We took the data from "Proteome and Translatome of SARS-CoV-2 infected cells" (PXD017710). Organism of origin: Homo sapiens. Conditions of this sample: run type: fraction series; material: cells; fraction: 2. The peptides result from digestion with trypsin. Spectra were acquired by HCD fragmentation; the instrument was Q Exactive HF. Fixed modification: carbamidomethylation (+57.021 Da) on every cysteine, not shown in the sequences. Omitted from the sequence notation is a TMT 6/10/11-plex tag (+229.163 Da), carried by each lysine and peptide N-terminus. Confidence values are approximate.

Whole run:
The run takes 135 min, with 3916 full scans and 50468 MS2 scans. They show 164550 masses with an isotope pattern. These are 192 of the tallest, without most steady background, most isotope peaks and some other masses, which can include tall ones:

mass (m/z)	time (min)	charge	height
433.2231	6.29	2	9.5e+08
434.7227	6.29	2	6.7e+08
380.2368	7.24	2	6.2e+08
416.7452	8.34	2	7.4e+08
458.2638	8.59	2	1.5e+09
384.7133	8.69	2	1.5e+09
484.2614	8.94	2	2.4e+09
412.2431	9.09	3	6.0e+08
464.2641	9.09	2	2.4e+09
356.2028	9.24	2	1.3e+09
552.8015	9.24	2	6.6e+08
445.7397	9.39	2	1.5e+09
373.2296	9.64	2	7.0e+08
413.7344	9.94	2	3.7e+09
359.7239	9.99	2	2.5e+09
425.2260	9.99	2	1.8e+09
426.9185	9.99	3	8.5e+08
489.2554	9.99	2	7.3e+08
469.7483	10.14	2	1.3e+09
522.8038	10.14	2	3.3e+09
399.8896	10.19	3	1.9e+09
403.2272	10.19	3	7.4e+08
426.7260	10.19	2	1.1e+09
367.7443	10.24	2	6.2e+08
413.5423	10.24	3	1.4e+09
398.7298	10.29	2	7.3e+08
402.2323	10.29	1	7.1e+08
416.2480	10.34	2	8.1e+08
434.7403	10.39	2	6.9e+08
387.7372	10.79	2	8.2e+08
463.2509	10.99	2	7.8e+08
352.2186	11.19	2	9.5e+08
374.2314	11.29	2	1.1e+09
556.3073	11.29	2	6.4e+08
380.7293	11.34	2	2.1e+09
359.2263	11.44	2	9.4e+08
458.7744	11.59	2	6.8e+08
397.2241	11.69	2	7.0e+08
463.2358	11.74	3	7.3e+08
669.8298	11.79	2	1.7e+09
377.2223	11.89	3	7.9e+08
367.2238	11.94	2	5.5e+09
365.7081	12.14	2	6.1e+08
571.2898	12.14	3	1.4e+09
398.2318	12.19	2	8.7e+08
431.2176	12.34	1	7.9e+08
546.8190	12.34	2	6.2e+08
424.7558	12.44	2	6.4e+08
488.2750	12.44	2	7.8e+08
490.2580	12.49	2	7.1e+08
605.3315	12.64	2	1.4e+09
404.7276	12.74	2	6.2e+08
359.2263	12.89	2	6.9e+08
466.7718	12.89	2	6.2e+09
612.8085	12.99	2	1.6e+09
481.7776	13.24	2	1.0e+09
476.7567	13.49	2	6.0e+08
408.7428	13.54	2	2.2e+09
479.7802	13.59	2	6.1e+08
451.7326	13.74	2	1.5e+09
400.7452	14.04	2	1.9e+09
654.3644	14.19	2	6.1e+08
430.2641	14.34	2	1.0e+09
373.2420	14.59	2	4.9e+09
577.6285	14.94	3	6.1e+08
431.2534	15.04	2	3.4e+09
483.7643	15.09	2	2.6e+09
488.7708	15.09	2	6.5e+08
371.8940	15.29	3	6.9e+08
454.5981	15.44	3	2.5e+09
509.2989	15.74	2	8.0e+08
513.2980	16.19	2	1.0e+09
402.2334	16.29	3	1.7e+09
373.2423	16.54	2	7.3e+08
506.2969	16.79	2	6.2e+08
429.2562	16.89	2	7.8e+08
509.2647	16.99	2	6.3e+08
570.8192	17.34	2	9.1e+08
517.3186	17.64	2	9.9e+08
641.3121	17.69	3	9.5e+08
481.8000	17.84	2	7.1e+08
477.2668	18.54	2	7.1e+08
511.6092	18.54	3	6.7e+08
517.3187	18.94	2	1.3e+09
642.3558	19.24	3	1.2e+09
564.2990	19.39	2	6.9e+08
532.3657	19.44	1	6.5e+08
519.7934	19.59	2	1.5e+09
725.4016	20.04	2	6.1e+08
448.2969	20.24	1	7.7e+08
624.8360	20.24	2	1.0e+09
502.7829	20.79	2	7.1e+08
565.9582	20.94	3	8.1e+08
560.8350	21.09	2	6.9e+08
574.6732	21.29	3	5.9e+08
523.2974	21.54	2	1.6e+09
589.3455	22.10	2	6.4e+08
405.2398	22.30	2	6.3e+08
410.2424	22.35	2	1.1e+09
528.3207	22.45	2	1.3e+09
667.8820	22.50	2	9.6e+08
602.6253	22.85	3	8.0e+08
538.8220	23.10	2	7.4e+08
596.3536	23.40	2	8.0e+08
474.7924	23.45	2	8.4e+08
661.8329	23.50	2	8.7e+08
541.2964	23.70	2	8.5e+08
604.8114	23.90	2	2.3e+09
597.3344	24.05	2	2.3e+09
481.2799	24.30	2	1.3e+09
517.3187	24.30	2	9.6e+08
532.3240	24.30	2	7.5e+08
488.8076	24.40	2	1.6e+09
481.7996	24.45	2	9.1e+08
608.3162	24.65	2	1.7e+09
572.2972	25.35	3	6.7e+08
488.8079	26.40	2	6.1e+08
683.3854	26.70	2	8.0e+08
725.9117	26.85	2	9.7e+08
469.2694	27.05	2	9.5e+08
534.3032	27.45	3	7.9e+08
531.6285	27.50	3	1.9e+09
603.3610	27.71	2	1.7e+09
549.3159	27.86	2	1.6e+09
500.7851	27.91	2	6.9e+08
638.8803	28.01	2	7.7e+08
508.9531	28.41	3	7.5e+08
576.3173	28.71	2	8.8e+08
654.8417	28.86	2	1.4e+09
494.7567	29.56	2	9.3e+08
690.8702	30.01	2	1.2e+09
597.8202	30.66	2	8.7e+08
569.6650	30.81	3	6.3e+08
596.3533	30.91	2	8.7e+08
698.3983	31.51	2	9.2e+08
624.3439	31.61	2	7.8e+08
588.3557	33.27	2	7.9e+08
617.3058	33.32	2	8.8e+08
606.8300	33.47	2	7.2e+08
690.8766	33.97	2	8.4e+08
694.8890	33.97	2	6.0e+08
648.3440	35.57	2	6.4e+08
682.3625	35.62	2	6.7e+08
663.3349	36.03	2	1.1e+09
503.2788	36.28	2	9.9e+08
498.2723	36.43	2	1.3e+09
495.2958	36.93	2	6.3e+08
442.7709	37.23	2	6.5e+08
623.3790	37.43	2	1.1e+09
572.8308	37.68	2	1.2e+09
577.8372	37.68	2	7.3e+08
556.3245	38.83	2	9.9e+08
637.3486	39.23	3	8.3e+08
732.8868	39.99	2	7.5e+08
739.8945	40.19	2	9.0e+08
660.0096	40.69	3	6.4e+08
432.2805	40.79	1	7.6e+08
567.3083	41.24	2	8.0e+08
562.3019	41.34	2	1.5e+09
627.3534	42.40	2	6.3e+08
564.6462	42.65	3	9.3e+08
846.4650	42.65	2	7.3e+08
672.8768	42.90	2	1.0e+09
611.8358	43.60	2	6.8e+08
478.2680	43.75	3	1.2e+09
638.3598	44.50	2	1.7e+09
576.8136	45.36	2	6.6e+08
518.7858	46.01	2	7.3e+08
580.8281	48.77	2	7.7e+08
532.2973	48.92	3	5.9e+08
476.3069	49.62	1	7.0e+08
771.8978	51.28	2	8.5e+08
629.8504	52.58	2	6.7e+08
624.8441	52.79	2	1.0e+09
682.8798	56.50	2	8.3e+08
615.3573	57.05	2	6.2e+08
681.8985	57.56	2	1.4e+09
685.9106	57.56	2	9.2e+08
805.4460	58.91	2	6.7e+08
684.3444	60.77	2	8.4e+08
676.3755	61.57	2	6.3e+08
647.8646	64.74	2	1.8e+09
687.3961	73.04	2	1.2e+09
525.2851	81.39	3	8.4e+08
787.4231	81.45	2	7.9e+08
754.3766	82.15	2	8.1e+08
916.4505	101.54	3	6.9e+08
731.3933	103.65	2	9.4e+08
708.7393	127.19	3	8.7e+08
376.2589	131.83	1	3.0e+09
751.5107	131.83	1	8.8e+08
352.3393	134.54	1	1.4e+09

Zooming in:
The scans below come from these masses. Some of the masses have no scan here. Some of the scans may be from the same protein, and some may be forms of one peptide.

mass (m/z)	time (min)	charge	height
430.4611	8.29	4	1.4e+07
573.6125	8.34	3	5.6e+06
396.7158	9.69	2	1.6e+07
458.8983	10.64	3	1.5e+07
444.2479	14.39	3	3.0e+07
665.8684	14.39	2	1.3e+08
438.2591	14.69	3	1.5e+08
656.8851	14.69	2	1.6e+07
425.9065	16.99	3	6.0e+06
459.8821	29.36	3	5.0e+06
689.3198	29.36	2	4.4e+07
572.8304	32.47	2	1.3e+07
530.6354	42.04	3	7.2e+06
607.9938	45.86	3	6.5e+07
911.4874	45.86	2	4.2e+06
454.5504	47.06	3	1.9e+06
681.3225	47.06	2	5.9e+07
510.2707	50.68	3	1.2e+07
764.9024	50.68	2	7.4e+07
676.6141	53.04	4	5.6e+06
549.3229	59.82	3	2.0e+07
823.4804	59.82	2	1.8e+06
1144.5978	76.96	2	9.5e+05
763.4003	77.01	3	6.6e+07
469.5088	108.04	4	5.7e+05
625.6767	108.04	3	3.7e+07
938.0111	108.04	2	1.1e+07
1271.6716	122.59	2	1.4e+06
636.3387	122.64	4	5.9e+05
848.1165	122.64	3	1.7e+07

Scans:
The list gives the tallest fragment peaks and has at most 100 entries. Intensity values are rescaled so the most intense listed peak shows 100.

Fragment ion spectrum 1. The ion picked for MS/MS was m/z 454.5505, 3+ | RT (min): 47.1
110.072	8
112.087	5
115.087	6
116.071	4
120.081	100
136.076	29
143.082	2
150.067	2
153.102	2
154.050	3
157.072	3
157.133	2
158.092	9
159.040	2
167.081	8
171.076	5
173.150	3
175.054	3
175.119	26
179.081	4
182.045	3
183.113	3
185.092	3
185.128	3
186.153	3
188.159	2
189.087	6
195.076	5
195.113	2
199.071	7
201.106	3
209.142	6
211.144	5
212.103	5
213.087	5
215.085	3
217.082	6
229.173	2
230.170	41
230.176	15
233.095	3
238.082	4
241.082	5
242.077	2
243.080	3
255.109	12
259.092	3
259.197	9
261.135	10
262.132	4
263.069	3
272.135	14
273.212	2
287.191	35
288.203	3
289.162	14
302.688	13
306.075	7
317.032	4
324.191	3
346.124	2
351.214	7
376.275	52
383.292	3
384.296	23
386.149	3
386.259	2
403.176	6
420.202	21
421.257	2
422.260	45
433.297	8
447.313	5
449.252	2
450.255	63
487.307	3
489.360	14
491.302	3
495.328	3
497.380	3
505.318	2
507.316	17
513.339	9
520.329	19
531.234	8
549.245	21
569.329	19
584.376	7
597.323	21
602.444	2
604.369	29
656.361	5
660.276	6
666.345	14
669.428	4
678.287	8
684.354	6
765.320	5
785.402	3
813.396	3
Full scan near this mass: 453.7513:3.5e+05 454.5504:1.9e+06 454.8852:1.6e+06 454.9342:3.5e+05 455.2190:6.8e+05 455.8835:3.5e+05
Ranked matches:
1. GYFSEEMNR (prob. 0.99)
From: Plectin (PLEC, Q15149)
Labelled peaks: 112.087 (imm. R-NH3); 120.081 (imm. F); 136.076 (imm. Y); 158.092 (y1-NH3); 175.119 (y1); 189.087 (int(SE-CO)); 199.071 (int(SE-H2O)); 217.082 (int(SE)); 230.170 (tag ion); 241.082 (int(EE-H2O)); 259.092 (int(EE)); 259.197 (a1); 272.135 (y2-NH3); 287.191 (b1); 289.162 (y2); 346.124 (int(SEE)); 403.176 (y3-NH3); 420.202 (y3); 422.260 (a2); 450.255 (b2); 531.234 (y4-H2O); 549.245 (y4); 569.329 (a3); 597.323 (b3); 656.361 (a4); 660.276 (y5-H2O); 666.345 (b4-H2O); 678.287 (y5); 684.354 (b4); 765.320 (y6); 785.402 (a5); 813.396 (b5)

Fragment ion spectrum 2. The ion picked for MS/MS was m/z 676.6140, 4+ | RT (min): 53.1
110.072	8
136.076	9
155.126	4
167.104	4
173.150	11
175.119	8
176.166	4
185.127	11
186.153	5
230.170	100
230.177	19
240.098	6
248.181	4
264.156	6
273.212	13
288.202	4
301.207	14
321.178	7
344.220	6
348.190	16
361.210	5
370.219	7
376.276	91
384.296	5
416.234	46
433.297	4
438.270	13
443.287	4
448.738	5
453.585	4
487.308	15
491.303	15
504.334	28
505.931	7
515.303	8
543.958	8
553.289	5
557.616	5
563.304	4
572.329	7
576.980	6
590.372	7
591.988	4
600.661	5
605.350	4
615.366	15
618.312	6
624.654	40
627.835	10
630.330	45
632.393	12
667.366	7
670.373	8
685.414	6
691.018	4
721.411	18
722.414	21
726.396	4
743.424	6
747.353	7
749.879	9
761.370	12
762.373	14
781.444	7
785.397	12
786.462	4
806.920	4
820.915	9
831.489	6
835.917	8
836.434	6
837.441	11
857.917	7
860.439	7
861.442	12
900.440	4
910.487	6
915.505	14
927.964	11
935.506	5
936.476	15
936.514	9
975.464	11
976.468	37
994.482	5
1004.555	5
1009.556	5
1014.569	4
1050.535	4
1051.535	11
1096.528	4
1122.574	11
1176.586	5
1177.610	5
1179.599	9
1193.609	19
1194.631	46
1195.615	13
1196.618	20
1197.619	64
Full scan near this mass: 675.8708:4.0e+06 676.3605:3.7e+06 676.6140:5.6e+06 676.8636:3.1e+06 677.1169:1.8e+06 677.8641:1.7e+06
Ranked matches:
1. MQEEVVRREEAAVDAQQQK as its M+1 isotope (prob. 0.99)
From: Plectin (PLEC, Q15149)
Labelled peaks: 230.170 (tag ion); 361.210 (b1); 376.276 (y1); 487.308 (y2-NH3); 504.334 (y2); 505.931 (b10+++); 553.289 (b12+++); 615.366 (y3-NH3); 618.312 (b3); 624.654 (b14+++); 632.393 (y3); 691.018 (b16+++); 743.424 (y4-NH3); 747.353 (b4); 749.879 (b10-NH3++); 785.397 (b11-NH3++); 820.915 (b12-NH3++); 831.489 (y5); 927.964 (b14-NH3++); 936.476 (b14++)

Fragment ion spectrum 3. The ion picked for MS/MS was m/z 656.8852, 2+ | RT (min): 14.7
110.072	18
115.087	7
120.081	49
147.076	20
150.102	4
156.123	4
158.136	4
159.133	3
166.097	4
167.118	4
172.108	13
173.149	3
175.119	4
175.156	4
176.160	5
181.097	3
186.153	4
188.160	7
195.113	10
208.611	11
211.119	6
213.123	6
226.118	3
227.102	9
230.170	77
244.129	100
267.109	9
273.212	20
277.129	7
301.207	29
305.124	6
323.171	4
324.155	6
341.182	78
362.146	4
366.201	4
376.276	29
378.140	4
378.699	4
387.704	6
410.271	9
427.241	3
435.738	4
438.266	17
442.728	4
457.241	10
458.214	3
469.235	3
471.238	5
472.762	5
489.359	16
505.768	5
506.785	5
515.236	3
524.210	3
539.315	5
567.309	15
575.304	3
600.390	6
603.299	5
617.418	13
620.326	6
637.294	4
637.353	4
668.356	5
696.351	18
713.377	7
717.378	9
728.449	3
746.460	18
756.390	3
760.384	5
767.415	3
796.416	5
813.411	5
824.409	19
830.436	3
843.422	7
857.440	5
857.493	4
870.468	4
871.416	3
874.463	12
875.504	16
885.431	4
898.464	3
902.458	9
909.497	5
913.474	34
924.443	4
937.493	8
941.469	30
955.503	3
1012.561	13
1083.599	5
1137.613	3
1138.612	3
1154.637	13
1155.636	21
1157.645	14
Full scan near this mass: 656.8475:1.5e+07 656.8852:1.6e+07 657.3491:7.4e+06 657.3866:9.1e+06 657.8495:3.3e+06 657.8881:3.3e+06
Ranked matches:
1. AHEEQLK (prob. 0.99)
From: Plectin (PLEC, Q15149)
Labelled peaks: 110.072 (imm. H); 230.170 (tag ion); 273.212 (a1); 301.207 (b1); 376.276 (y1); 410.271 (a2); 438.266 (b2); 489.359 (y2); 506.785 (y6++); 524.210 (int(HEEQ)); 539.315 (a3); 567.309 (b3); 600.390 (y3-NH3); 617.418 (y3); 668.356 (a4); 696.351 (b4); 728.449 (y4-H2O); 746.460 (y4); 796.416 (a5); 824.409 (b5); 857.493 (y5-H2O); 875.504 (y5); 909.497 (a6); 937.493 (b6); 1012.561 (y6)

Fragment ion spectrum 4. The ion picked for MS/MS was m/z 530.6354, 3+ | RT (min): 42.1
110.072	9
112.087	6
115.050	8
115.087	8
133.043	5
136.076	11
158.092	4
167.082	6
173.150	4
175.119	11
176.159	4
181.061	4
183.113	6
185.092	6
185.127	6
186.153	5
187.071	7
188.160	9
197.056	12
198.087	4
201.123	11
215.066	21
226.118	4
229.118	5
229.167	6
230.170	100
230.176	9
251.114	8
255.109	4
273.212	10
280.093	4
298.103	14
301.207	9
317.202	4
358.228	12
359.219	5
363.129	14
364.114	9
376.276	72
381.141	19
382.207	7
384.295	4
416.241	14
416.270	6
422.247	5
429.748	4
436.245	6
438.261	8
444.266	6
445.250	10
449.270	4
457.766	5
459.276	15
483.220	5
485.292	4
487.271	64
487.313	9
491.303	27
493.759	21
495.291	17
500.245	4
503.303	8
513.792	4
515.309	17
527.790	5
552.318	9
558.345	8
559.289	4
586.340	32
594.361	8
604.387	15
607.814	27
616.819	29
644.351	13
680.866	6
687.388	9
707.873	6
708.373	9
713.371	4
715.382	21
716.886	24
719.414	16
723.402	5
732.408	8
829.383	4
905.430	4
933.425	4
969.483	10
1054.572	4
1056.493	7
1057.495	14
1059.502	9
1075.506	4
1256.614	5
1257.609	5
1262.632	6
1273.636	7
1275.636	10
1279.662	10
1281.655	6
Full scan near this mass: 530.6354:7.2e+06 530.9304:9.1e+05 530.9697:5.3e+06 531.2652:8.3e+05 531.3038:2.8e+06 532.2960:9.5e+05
Ranked matches:
1. AGEVERDLDK (prob. 0.99)
From: Plectin (PLEC, Q15149)
Labelled peaks: 112.087 (imm. R-NH3); 230.170 (tag ion); 273.212 (a1); 301.207 (b1); 358.228 (b2); 376.276 (y1); 429.748 (y5-NH3++); 436.245 (b6++); 438.261 (y5++); 459.276 (a3); 487.271 (b3); 491.303 (y2); 493.759 (b7++); 500.245 (int(VERD)); 552.318 (y7++); 558.345 (a4); 586.340 (b4); 604.387 (y3); 607.814 (b9++); 687.388 (a5); 715.382 (b5); 719.414 (y4); 969.483 (b7-NH3)

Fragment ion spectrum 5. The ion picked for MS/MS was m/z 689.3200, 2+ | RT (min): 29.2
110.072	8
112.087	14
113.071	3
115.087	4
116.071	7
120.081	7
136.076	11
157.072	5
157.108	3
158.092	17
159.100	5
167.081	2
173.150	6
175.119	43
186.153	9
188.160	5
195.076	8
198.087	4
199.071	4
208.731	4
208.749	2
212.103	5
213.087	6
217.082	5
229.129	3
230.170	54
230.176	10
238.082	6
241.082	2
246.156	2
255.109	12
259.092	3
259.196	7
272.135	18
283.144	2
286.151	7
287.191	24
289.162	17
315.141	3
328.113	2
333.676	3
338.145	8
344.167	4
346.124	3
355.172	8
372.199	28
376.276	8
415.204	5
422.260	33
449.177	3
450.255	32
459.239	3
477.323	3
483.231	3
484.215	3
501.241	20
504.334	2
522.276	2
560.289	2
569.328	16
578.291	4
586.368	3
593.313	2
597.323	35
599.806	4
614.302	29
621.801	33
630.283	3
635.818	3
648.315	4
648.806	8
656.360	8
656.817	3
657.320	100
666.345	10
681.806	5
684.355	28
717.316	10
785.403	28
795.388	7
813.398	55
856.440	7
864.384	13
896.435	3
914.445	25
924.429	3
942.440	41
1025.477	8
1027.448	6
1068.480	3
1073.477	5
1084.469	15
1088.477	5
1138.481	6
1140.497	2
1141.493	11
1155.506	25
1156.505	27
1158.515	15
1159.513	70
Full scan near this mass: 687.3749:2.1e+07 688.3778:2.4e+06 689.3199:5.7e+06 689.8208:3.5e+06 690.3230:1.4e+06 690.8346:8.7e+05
Against scan 1, this peptide measures about 16.00 Da heavier. Shared peaks include that scan's b1, b2, b3, b4, b5, y1 and y2.
Ranked matches:
1. GYFSEEM[Oxidation]NR (prob. 0.99)
From: Plectin (PLEC, Q15149)
Labelled peaks: 112.087 (imm. R-NH3); 120.081 (imm. F); 136.076 (imm. Y); 157.108 (y1-H2O); 158.092 (y1-NH3); 175.119 (y1); 230.170 (tag ion); 259.196 (a1); 272.135 (y2-NH3); 287.191 (b1); 289.162 (y2); 328.113 (int(SEE-H2O)); 346.124 (int(SEE)); 372.199 (y3-CH4SO); 422.260 (a2); 450.255 (b2); 501.241 (y4-CH4SO); 569.328 (a3); 597.323 (b3); 630.283 (y5-CH4SO); 656.360 (a4); 657.320 (p-CH4SO++); 666.345 (b4-H2O); 684.355 (b4); 717.316 (y6-CH4SO); 785.403 (a5); 795.388 (b5-H2O); 813.398 (b5); 864.384 (y7-CH4SO); 914.445 (a6); 924.429 (b6-H2O); 942.440 (b6); 1025.477 (b7-CH4SO); 1027.448 (y8-CH4SO)

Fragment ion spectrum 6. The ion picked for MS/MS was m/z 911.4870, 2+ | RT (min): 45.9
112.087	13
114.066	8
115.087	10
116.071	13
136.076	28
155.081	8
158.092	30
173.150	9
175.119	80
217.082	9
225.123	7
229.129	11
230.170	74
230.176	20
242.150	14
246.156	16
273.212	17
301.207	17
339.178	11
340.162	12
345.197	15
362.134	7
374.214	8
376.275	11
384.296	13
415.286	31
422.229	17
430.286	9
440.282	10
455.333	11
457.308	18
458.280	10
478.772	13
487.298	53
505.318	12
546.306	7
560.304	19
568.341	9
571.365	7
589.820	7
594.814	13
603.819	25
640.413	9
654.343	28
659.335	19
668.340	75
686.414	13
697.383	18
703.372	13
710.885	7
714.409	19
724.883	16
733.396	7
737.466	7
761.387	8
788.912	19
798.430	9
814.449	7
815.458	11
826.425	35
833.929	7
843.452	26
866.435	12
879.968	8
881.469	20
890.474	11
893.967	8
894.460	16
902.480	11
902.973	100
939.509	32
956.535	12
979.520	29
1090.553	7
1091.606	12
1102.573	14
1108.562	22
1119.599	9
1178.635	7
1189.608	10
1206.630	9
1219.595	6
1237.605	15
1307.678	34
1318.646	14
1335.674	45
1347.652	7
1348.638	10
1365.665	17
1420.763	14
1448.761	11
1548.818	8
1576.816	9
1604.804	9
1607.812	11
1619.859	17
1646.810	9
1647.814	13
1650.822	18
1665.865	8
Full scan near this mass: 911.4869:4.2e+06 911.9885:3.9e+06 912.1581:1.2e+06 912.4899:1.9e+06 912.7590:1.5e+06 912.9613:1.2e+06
Ranked matches:
1. ARQEELYSELQAR (prob. 0.99)
From: Plectin (PLEC, Q15149)
Labelled peaks: 112.087 (imm. R-NH3); 136.076 (imm. Y); 158.092 (y1-NH3); 175.119 (y1); 217.082 (int(SE)); 229.129 (y2-NH3); 230.170 (tag ion); 242.150 (int(LQ)); 246.156 (y2); 273.212 (a1); 301.207 (b1); 374.214 (y3); 440.282 (b2-NH3); 457.308 (b2); 478.772 (b6++); 487.298 (y4); 560.304 (b7++); 568.341 (b3-NH3); 594.814 (b8-H2O++); 603.819 (b8++); 659.335 (b9-H2O++); 668.340 (b9++); 686.414 (a4); 697.383 (b4-NH3); 703.372 (y6); 714.409 (b4); 724.883 (b10++); 761.387 (y12++); 788.912 (b11++); 815.458 (a5); 826.425 (b5-NH3); 843.452 (b5); 866.435 (y7); 902.480 (p-H2O++); 902.973 (p-NH3++); 939.509 (b6-NH3); 956.535 (b6); 979.520 (y8); 1090.553 (y9-H2O); 1091.606 (a7); 1102.573 (b7-NH3); 1108.562 (y9); 1119.599 (b7); 1178.635 (a8); 1189.608 (b8-NH3); 1206.630 (b8); 1219.595 (y10-H2O); 1237.605 (y10); 1307.678 (a9); 1318.646 (b9-NH3); 1335.674 (b9); 1347.652 (y11-H2O); 1348.638 (y11-NH3); 1365.665 (y11); 1420.763 (a10); 1448.761 (b10); 1548.818 (a11); 1576.816 (b11)

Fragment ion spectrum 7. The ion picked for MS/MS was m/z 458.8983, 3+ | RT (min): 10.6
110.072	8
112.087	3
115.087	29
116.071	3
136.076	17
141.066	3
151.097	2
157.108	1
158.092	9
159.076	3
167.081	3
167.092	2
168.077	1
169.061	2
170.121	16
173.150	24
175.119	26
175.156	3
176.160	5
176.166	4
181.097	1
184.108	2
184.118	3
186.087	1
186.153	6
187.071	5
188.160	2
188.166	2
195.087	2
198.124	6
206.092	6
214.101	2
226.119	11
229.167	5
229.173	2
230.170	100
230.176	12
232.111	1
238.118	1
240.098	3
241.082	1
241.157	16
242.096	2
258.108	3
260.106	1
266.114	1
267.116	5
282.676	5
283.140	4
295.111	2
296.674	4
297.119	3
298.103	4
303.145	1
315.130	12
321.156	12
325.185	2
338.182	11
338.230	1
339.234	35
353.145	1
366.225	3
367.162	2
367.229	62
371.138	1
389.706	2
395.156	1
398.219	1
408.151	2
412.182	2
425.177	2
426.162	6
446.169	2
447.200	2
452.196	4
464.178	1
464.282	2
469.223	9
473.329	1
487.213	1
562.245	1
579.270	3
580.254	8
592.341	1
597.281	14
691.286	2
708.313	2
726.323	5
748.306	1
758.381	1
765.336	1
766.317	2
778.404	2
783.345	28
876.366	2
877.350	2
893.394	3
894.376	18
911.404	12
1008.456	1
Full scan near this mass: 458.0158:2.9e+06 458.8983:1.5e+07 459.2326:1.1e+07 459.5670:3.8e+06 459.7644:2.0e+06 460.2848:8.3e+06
Ranked matches:
1. HPQGEQMYR (prob. 0.99)
From: Plectin (PLEC, Q15149)
Labelled peaks: 110.072 (imm. H); 112.087 (imm. R-NH3); 136.076 (imm. Y); 157.108 (y1-H2O); 158.092 (y1-NH3); 159.076 (int(GE-CO)); 169.061 (int(GE-H2O)); 175.119 (y1); 184.118 (b1++); 186.087 (int(QG)); 187.071 (int(GE)); 198.124 (int(PQ-CO)); 226.119 (int(PQ)); 230.170 (tag ion); 232.111 (int(QM-CO)); 240.098 (int(EQ-H2O)); 258.108 (int(EQ)); 260.106 (int(QM)); 267.116 (int(MY-CO)); 283.140 (int(PQG)); 295.111 (int(MY)); 296.674 (b3++); 297.119 (int(QGE-H2O)); 315.130 (int(QGE)); 321.156 (y2-NH3); 325.185 (b4++); 338.182 (y2); 339.234 (a1); 367.229 (b1); 389.706 (b5++); 412.182 (int(PQGE)); 446.169 (int(GEQM)); 447.200 (y7-H2O++); 452.196 (y3-NH3); 464.282 (b2); 469.223 (y3); 579.270 (y4-H2O); 580.254 (y4-NH3); 592.341 (b3); 597.281 (y4); 708.313 (y5-H2O); 726.323 (y5); 765.336 (y6-H2O); 766.317 (y6-NH3); 778.404 (b5); 783.345 (y6); 893.394 (y7-H2O); 894.376 (y7-NH3); 911.404 (y7); 1008.456 (y8)

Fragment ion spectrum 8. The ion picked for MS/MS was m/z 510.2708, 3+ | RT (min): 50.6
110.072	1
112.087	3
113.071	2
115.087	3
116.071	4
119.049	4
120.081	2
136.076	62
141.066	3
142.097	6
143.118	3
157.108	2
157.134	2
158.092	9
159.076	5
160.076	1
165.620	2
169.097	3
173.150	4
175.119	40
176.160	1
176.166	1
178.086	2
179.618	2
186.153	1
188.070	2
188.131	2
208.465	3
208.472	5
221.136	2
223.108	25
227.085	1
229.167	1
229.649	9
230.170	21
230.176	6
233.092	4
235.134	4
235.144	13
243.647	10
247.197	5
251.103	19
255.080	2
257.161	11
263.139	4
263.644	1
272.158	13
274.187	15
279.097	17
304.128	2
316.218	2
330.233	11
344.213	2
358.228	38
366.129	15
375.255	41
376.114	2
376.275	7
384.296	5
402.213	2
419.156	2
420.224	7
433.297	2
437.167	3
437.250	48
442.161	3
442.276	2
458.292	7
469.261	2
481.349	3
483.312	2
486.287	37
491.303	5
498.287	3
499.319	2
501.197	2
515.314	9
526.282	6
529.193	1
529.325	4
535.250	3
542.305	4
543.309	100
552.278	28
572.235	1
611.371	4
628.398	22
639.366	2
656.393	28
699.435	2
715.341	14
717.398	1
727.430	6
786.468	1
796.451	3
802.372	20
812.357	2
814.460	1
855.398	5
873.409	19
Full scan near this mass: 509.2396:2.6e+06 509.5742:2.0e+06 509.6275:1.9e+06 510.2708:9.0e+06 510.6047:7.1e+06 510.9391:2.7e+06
Ranked matches:
1. QQGLASYDYVR (prob. 0.99)
From: Plectin (PLEC, Q15149)
Labelled peaks: 112.087 (imm. R-NH3); 136.076 (imm. Y); 141.066 (int(AS-H2O)); 157.108 (y1-H2O); 158.092 (y1-NH3); 159.076 (int(AS)); 175.119 (y1); 223.108 (int(SY-CO)); 230.170 (tag ion); 233.092 (int(SY-H2O)); 235.144 (int(YV-CO)); 251.103 (int(SY)); 257.161 (y2-NH3); 263.139 (int(YV)); 272.158 (int(LAS)); 274.187 (y2); 279.097 (int(YD)); 330.233 (a1); 358.228 (b1); 366.129 (int(SYD)); 420.224 (y3-NH3); 437.167 (int(ASYD)); 437.250 (y3); 442.161 (int(YDY)); 458.292 (a2); 469.261 (b2-NH3); 486.287 (b2); 515.314 (a3); 526.282 (b3-NH3); 529.193 (int(SYDY)); 535.250 (y4-NH3); 543.309 (b3); 552.278 (y4); 628.398 (a4); 639.366 (b4-NH3); 656.393 (b4); 699.435 (a5); 715.341 (y5); 727.430 (b5); 786.468 (a6); 796.451 (b6-H2O); 802.372 (y6); 814.460 (b6); 855.398 (y7-H2O); 873.409 (y7)

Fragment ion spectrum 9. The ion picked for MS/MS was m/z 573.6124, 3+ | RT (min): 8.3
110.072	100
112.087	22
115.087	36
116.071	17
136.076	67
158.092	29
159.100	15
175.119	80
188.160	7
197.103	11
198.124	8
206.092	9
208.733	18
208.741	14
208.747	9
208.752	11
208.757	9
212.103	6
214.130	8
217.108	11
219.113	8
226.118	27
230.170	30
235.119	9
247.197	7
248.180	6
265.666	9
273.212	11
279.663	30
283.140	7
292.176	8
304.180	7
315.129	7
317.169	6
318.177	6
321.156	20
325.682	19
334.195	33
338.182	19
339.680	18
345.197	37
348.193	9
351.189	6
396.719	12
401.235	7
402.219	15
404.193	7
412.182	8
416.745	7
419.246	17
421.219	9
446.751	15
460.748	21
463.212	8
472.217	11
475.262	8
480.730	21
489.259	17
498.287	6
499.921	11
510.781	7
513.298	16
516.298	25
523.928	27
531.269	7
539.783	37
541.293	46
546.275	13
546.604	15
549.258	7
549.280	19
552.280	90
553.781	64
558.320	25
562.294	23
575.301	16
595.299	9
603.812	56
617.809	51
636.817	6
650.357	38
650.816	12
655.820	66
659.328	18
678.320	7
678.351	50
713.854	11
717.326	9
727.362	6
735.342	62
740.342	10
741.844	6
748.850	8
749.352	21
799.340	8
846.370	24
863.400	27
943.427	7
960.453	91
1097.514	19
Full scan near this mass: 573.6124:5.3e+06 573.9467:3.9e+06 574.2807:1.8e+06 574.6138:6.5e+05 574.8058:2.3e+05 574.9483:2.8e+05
Ranked matches:
1. DGRHPQGEQM[Oxidation]YR (prob. 0.99)
From: Plectin (PLEC, Q15149)
Labelled peaks: 110.072 (imm. H); 112.087 (imm. R-NH3); 136.076 (imm. Y); 158.092 (y1-NH3); 175.119 (y1); 230.170 (tag ion); 279.663 (b3++); 283.140 (int(PQG)); 315.129 (int(QGE)); 321.156 (y2-NH3); 338.182 (y2); 339.680 (b4-NH3++); 345.197 (b1); 348.193 (b4++); 351.189 (int(GRH)); 396.719 (b5++); 402.219 (b2); 412.182 (int(PQGE)); 421.219 (y3-CH4SO); 460.748 (b6++); 489.259 (b7++); 541.293 (b3-NH3); 549.280 (y4-CH4SO); 552.280 (p-CH4SO+++); 553.781 (b8++); 558.320 (b3); 617.809 (b9++); 678.320 (y5-CH4SO); 678.351 (b4-NH3); 735.342 (y6-CH4SO); 799.340 (y6); 863.400 (y7-CH4SO); 960.453 (y8-CH4SO); 1097.514 (y9-CH4SO)

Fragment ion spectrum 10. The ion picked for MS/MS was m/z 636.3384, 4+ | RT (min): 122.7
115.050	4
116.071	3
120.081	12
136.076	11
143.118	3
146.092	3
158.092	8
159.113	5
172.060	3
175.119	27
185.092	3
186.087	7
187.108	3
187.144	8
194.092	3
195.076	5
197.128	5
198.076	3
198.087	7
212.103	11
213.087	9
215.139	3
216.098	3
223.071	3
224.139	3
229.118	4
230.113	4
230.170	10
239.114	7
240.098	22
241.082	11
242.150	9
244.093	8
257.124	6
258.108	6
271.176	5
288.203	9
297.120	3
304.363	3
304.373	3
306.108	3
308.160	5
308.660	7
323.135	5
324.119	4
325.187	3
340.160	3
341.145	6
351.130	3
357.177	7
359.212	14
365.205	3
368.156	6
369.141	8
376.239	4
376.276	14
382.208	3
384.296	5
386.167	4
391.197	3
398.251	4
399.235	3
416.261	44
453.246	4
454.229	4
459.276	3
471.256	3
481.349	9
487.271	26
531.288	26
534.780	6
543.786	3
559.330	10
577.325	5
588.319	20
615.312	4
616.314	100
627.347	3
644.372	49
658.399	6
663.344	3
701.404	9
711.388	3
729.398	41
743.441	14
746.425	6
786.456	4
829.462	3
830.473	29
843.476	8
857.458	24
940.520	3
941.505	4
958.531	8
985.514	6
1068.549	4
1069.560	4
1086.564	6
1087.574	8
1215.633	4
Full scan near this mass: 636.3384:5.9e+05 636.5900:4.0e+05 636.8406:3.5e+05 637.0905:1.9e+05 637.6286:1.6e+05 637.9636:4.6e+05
Ranked matches:
1. EQELQQTLQQEQSVLDQLR (prob. 0.99)
From: Plectin (PLEC, Q15149)
Labelled peaks: 158.092 (y1-NH3); 159.113 (int(SV-CO)); 175.119 (y1); 187.108 (int(SV)); 187.144 (int(TL-CO)); 197.128 (int(TL-H2O)); 198.087 (int(QS-H2O)); 212.103 (int(QT-H2O)); 215.139 (int(TL)); 216.098 (int(QS)); 229.118 (int(LD)); 230.113 (int(QT)); 230.170 (tag ion); 240.098 (int(QE-H2O)); 242.150 (int(LQ)); 244.093 (int(DQ)); 257.124 (int(QQ)); 258.108 (int(QE)); 271.176 (y2-NH3); 288.203 (y2); 357.177 (int(LDQ)); 359.212 (b1); 368.156 (int(QQE-H2O)); 386.167 (int(QQE)); 398.251 (y3-H2O); 399.235 (y3-NH3); 416.261 (y3); 459.276 (a2); 471.256 (y8-NH3++); 487.271 (b2); 531.288 (y4); 588.319 (a3); 616.314 (b3); 627.347 (y5-NH3); 644.372 (y5); 663.344 (y11-H2O++); 701.404 (a4); 711.388 (b4-H2O); 729.398 (b4); 743.441 (y6); 829.462 (a5); 830.473 (y7); 857.458 (b5); 940.520 (y8-H2O); 941.505 (y8-NH3); 958.531 (y8); 985.514 (b6); 1068.549 (b7-H2O); 1069.560 (y9-H2O); 1086.564 (b7); 1087.574 (y9); 1215.633 (y10)

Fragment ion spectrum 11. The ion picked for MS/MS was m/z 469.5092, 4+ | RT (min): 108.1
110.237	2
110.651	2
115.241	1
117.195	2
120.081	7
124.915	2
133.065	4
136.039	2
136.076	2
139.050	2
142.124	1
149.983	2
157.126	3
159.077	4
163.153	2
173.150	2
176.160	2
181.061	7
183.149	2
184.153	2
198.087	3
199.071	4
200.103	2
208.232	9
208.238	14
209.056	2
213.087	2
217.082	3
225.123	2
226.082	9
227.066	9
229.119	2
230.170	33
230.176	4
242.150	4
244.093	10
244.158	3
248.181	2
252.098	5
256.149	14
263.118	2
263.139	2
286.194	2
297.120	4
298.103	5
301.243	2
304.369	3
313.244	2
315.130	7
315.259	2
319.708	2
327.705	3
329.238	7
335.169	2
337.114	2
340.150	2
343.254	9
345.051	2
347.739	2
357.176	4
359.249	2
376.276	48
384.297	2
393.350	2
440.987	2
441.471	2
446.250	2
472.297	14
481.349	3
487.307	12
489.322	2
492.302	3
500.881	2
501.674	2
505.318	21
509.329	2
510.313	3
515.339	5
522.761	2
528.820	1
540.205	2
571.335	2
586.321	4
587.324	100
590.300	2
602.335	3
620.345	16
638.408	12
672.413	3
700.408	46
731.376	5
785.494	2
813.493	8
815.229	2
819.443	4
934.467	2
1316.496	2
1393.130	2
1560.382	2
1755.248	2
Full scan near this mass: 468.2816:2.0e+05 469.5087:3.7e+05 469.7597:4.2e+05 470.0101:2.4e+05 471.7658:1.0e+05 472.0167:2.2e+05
Ranked matches:
1. LEDLLQDAQDEK (prob. 0.99)
From: Plectin (PLEC, Q15149)
Labelled peaks: 200.103 (int(AQ)); 229.119 (int(DL)); 230.170 (tag ion); 242.150 (int(LQ)); 244.093 (int(QD)); 244.158 (y2-H2O++); 315.130 (int(QDA)); 315.259 (a1); 343.254 (b1); 357.176 (int(LQD)); 359.249 (y1-NH3); 376.276 (y1); 472.297 (b2); 487.307 (y2-H2O); 505.318 (y2); 522.761 (y7-H2O++); 587.324 (b3); 602.335 (y3-H2O); 620.345 (y3); 672.413 (a4); 700.408 (b4); 731.376 (y4-NH3); 785.494 (a5); 813.493 (b5); 819.443 (y5); 934.467 (y6)

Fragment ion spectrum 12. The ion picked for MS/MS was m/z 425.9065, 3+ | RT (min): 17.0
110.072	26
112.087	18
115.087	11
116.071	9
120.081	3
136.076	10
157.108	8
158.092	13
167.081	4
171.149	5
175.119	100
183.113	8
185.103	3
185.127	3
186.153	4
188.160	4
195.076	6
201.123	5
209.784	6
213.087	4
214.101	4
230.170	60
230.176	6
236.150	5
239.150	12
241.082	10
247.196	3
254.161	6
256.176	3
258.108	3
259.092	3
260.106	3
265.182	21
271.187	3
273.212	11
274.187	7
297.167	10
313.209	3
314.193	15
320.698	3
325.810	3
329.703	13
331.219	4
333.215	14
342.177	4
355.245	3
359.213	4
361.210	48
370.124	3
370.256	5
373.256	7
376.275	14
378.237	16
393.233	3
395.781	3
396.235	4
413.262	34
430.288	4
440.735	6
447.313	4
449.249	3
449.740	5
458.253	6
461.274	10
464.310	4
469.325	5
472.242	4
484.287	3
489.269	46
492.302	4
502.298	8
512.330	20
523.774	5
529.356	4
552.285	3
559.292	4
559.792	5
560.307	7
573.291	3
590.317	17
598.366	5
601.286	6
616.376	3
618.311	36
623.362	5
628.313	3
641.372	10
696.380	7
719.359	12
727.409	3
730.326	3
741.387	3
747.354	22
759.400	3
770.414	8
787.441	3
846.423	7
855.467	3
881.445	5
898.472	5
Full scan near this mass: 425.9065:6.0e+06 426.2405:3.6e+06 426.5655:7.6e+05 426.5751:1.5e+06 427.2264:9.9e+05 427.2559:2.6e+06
Ranked matches:
1. MQEEVVRR (prob. 0.99)
From: Plectin (PLEC, Q15149)
Labelled peaks: 112.087 (imm. R-NH3); 157.108 (y1-H2O); 158.092 (y1-NH3); 175.119 (y1); 230.170 (tag ion); 241.082 (int(EE-H2O)); 256.176 (int(VR)); 258.108 (int(QE)); 259.092 (int(EE)); 265.182 (y4++); 313.209 (y2-H2O); 314.193 (y2-NH3); 320.698 (y5-H2O++); 329.703 (y5++); 331.219 (y2); 333.215 (a1); 355.245 (int(VVR)); 361.210 (b1); 413.262 (y3-NH3); 430.288 (y3); 449.249 (y7-H2O++); 449.740 (y7-NH3++); 458.253 (y7++); 461.274 (a2); 472.242 (b2-NH3); 484.287 (int(EVVR)); 489.269 (b2); 512.330 (y4-NH3); 529.356 (y4); 590.317 (a3); 601.286 (b3-NH3); 618.311 (b3); 641.372 (y5-NH3); 719.359 (a4); 730.326 (b4-NH3); 747.354 (b4); 770.414 (y6-NH3); 787.441 (y6); 846.423 (b5); 898.472 (y7-NH3)

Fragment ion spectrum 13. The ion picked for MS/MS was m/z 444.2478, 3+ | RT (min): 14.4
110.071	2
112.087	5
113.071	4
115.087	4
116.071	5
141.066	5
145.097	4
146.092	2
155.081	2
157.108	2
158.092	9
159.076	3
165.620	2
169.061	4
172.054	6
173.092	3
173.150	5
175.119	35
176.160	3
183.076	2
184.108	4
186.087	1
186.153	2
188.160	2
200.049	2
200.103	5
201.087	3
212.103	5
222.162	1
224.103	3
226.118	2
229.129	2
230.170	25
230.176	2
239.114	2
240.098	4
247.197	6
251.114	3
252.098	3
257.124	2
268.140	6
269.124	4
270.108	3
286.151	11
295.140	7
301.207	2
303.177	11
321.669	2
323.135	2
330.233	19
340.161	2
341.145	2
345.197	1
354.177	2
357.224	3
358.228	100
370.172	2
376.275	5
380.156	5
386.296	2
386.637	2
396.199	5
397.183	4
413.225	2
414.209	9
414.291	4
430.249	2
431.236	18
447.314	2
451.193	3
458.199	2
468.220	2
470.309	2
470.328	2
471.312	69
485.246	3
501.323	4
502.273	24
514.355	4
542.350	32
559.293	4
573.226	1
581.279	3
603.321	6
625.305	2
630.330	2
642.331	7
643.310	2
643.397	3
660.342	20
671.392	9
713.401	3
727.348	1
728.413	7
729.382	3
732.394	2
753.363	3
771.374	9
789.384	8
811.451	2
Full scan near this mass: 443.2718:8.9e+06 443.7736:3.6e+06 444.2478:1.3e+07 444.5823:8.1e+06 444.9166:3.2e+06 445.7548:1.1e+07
Ranked matches:
1. QLAEGTAQQR (prob. 0.99)
From: Plectin (PLEC, Q15149)
Labelled peaks: 112.087 (imm. R-NH3); 141.066 (int(GT-H2O)); 145.097 (int(TA-CO)); 155.081 (int(TA-H2O)); 157.108 (y1-H2O); 158.092 (y1-NH3); 159.076 (int(GT)); 173.092 (int(TA)); 175.119 (y1); 183.076 (int(AE-H2O)); 200.103 (int(AQ)); 201.087 (int(AE)); 229.129 (int(QQ-CO)); 230.170 (tag ion); 257.124 (int(QQ)); 286.151 (y2-NH3); 303.177 (y2); 321.669 (y6-H2O++); 330.233 (a1); 358.228 (b1); 413.225 (y3-H2O); 414.209 (y3-NH3); 431.236 (y3); 471.312 (b2); 485.246 (y4-NH3); 502.273 (y4); 514.355 (a3); 542.350 (b3); 603.321 (y5); 642.331 (y6-H2O); 643.310 (y6-NH3); 643.397 (a4); 660.342 (y6); 671.392 (b4); 728.413 (b5); 771.374 (y7-H2O); 789.384 (y7); 811.451 (b6-H2O)

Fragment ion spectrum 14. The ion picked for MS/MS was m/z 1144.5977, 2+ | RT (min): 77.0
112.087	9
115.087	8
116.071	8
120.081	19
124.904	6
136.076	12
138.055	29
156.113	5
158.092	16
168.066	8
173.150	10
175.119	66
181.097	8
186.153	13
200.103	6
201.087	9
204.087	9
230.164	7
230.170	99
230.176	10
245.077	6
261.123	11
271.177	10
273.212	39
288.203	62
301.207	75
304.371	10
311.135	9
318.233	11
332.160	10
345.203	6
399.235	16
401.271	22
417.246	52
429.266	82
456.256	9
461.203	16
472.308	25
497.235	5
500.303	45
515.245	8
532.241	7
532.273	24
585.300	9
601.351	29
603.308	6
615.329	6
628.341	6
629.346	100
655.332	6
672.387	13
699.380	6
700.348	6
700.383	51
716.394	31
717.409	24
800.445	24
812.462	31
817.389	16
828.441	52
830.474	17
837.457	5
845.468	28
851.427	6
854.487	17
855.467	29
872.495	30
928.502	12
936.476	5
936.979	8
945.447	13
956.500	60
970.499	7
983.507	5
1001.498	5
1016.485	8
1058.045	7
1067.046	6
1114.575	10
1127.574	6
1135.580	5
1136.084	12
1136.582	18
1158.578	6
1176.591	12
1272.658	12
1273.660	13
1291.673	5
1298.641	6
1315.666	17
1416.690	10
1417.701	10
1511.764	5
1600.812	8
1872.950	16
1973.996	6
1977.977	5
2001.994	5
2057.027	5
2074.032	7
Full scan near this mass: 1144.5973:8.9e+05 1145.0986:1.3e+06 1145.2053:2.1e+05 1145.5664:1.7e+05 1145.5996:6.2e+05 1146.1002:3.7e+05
Ranked matches:
1. AQAEAQQPTFDALRDELR (prob. 0.99)
From: Plectin (PLEC, Q15149)
Labelled peaks: 112.087 (imm. R-NH3); 120.081 (imm. F); 158.092 (y1-NH3); 175.119 (y1); 200.103 (int(QA)); 201.087 (int(AE)); 230.170 (tag ion); 245.077 (int(DE)); 271.177 (y2-NH3); 273.212 (a1); 288.203 (y2); 301.207 (b1); 399.235 (y3-H2O); 401.271 (a2); 417.246 (y3); 429.266 (b2); 456.256 (int(DALR)); 461.203 (int(PTFD)); 472.308 (a3); 500.303 (b3); 515.245 (y4-NH3); 532.241 (int(PTFDA)); 532.273 (y4); 601.351 (a4); 629.346 (b4); 672.387 (a5); 700.383 (b5); 800.445 (a6); 828.441 (b6); 854.487 (y7-H2O); 855.467 (y7-NH3); 872.495 (y7); 928.502 (a7); 936.476 (b15++); 936.979 (b15++ isotope); 956.500 (b7); 970.499 (y8-NH3); 1135.580 (p-H2O++); 1136.084 (p-NH3++); 1136.582 (b9-H2O); 1315.666 (y11-NH3); 1416.690 (b11); 1417.701 (b11 isotope); 1600.812 (b13)

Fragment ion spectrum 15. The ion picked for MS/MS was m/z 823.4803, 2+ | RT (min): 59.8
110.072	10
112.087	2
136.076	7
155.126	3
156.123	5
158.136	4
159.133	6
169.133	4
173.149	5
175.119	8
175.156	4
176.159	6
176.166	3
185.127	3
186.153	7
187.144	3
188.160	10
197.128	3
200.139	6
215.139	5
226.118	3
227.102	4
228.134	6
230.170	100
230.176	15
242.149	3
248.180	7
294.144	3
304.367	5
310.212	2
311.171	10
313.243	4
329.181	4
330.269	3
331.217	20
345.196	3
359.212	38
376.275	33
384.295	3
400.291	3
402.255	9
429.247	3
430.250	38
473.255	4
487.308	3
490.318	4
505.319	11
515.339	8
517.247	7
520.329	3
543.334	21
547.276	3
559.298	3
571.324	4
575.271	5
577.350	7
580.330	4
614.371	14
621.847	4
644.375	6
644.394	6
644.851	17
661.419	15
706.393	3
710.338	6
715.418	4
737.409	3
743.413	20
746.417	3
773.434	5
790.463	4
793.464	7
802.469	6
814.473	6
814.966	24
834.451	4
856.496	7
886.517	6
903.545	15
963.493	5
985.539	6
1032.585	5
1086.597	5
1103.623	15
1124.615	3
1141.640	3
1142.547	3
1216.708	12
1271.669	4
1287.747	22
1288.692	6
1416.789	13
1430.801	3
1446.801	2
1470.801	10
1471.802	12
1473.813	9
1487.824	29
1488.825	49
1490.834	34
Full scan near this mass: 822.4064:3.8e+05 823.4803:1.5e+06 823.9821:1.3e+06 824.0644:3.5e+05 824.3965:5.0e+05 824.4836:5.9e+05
Ranked matches:
1. EAIAELEREK (prob. 0.99)
From: Plectin (PLEC, Q15149)
Labelled peaks: 112.087 (imm. R-NH3); 185.127 (int(AI)); 230.170 (tag ion); 331.217 (a1); 359.212 (b1); 376.275 (y1); 402.255 (a2); 430.250 (b2); 487.308 (y2-H2O); 505.319 (y2); 515.339 (a3); 543.334 (b3); 571.324 (b8++); 614.371 (b4); 644.375 (y9++); 644.394 (y3-NH3); 661.419 (y3); 715.418 (a5); 743.413 (b5); 773.434 (y4-NH3); 790.463 (y4); 814.473 (p-H2O++); 814.966 (p-NH3++); 856.496 (b6); 886.517 (y5-NH3); 903.545 (y5); 985.539 (b7); 1032.585 (y6); 1086.597 (y7-NH3); 1103.623 (y7); 1124.615 (b8-NH3); 1141.640 (b8); 1216.708 (y8); 1287.747 (y9)

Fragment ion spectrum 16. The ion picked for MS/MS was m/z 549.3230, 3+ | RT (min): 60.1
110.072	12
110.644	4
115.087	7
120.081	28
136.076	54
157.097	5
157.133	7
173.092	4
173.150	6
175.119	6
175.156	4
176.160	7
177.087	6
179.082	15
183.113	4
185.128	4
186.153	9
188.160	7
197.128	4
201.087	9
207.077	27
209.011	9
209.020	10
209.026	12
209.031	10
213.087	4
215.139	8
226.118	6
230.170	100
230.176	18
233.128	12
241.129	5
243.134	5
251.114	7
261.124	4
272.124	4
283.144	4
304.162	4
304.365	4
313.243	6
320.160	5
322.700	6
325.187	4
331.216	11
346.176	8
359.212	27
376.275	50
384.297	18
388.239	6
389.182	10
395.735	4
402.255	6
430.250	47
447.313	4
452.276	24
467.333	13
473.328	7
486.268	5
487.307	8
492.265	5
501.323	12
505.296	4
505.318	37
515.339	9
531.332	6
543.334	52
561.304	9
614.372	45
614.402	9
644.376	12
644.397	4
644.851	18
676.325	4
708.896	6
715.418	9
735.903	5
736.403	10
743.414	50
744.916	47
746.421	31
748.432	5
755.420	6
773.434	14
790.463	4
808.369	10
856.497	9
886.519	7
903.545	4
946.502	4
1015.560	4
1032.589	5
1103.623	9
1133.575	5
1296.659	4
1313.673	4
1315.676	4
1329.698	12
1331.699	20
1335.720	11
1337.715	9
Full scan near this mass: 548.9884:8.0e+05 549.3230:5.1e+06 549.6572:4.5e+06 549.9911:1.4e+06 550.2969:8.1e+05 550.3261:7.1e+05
Same neutral mass as scan 15, in a different charge state and at about the same time. The peaks in common include scan 15's b6, y1, y2, y4, y5, y6, y7 and y9++.
Ranked matches:
1. EAIAELEREK (prob. 0.99)
From: Plectin (PLEC, Q15149)
Labelled peaks: 230.170 (tag ion); 322.700 (y3-NH3++); 331.216 (y3++); 359.212 (b1); 376.275 (y1); 395.735 (y4++); 402.255 (a2); 430.250 (b2); 452.276 (y5++); 487.307 (y2-H2O); 505.318 (y2); 515.339 (a3); 543.334 (b3); 614.372 (b4); 644.376 (y9++); 644.397 (y3-NH3); 715.418 (a5); 743.414 (b5); 773.434 (y4-NH3); 790.463 (y4); 856.497 (b6); 886.519 (y5-NH3); 903.545 (y5); 1015.560 (y6-NH3); 1032.589 (y6); 1103.623 (y7)

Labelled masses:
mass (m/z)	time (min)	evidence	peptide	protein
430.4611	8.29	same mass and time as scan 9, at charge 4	DGRHPQGEQM[Oxidation]YR	PLEC
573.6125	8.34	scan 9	DGRHPQGEQM[Oxidation]YR	PLEC
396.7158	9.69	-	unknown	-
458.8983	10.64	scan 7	HPQGEQMYR	PLEC
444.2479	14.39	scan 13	QLAEGTAQQR	PLEC
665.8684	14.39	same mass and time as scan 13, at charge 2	QLAEGTAQQR	PLEC
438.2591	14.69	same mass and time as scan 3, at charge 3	AHEEQLK	PLEC
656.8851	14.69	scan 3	AHEEQLK	PLEC
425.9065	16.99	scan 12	MQEEVVRR	PLEC
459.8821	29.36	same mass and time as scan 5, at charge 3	GYFSEEM[Oxidation]NR	PLEC
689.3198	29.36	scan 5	GYFSEEM[Oxidation]NR	PLEC
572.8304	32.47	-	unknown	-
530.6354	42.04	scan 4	AGEVERDLDK	PLEC
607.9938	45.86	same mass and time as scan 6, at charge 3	ARQEELYSELQAR	PLEC
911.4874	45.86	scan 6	ARQEELYSELQAR	PLEC
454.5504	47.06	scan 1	GYFSEEMNR	PLEC
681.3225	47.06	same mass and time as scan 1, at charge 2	GYFSEEMNR	PLEC
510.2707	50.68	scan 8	QQGLASYDYVR	PLEC
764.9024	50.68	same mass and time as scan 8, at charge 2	QQGLASYDYVR	PLEC
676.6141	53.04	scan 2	MQEEVVRREEAAVDAQQQK as its M+1 isotope	PLEC
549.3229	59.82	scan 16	EAIAELEREK	PLEC
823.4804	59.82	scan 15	EAIAELEREK	PLEC
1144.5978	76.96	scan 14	AQAEAQQPTFDALRDELR	PLEC
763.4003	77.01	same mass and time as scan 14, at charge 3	AQAEAQQPTFDALRDELR	PLEC
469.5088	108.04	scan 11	LEDLLQDAQDEK	PLEC
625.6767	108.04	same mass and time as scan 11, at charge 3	LEDLLQDAQDEK	PLEC
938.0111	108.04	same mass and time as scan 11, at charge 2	LEDLLQDAQDEK	PLEC
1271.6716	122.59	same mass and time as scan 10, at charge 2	EQELQQTLQQEQSVLDQLR	PLEC
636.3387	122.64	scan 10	EQELQQTLQQEQSVLDQLR	PLEC
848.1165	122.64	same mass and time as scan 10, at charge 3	EQELQQTLQQEQSVLDQLR	PLEC

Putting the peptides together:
- Scans 1, 2, 3, 4, 5, 6, 7, 8, 9, 10, 11, 12, 13, 14, 15 and 16: 14 peptides of Plectin (PLEC, Q15149). These scans cover residues 572-581, 598-609, 897-908, 1244-1250, 1274-1291, 1534-1552, 1836-1845, 2199-2217, 2587-2596, 3356-3368, 3629-3637 and 3771-3781 of its 4684 residues.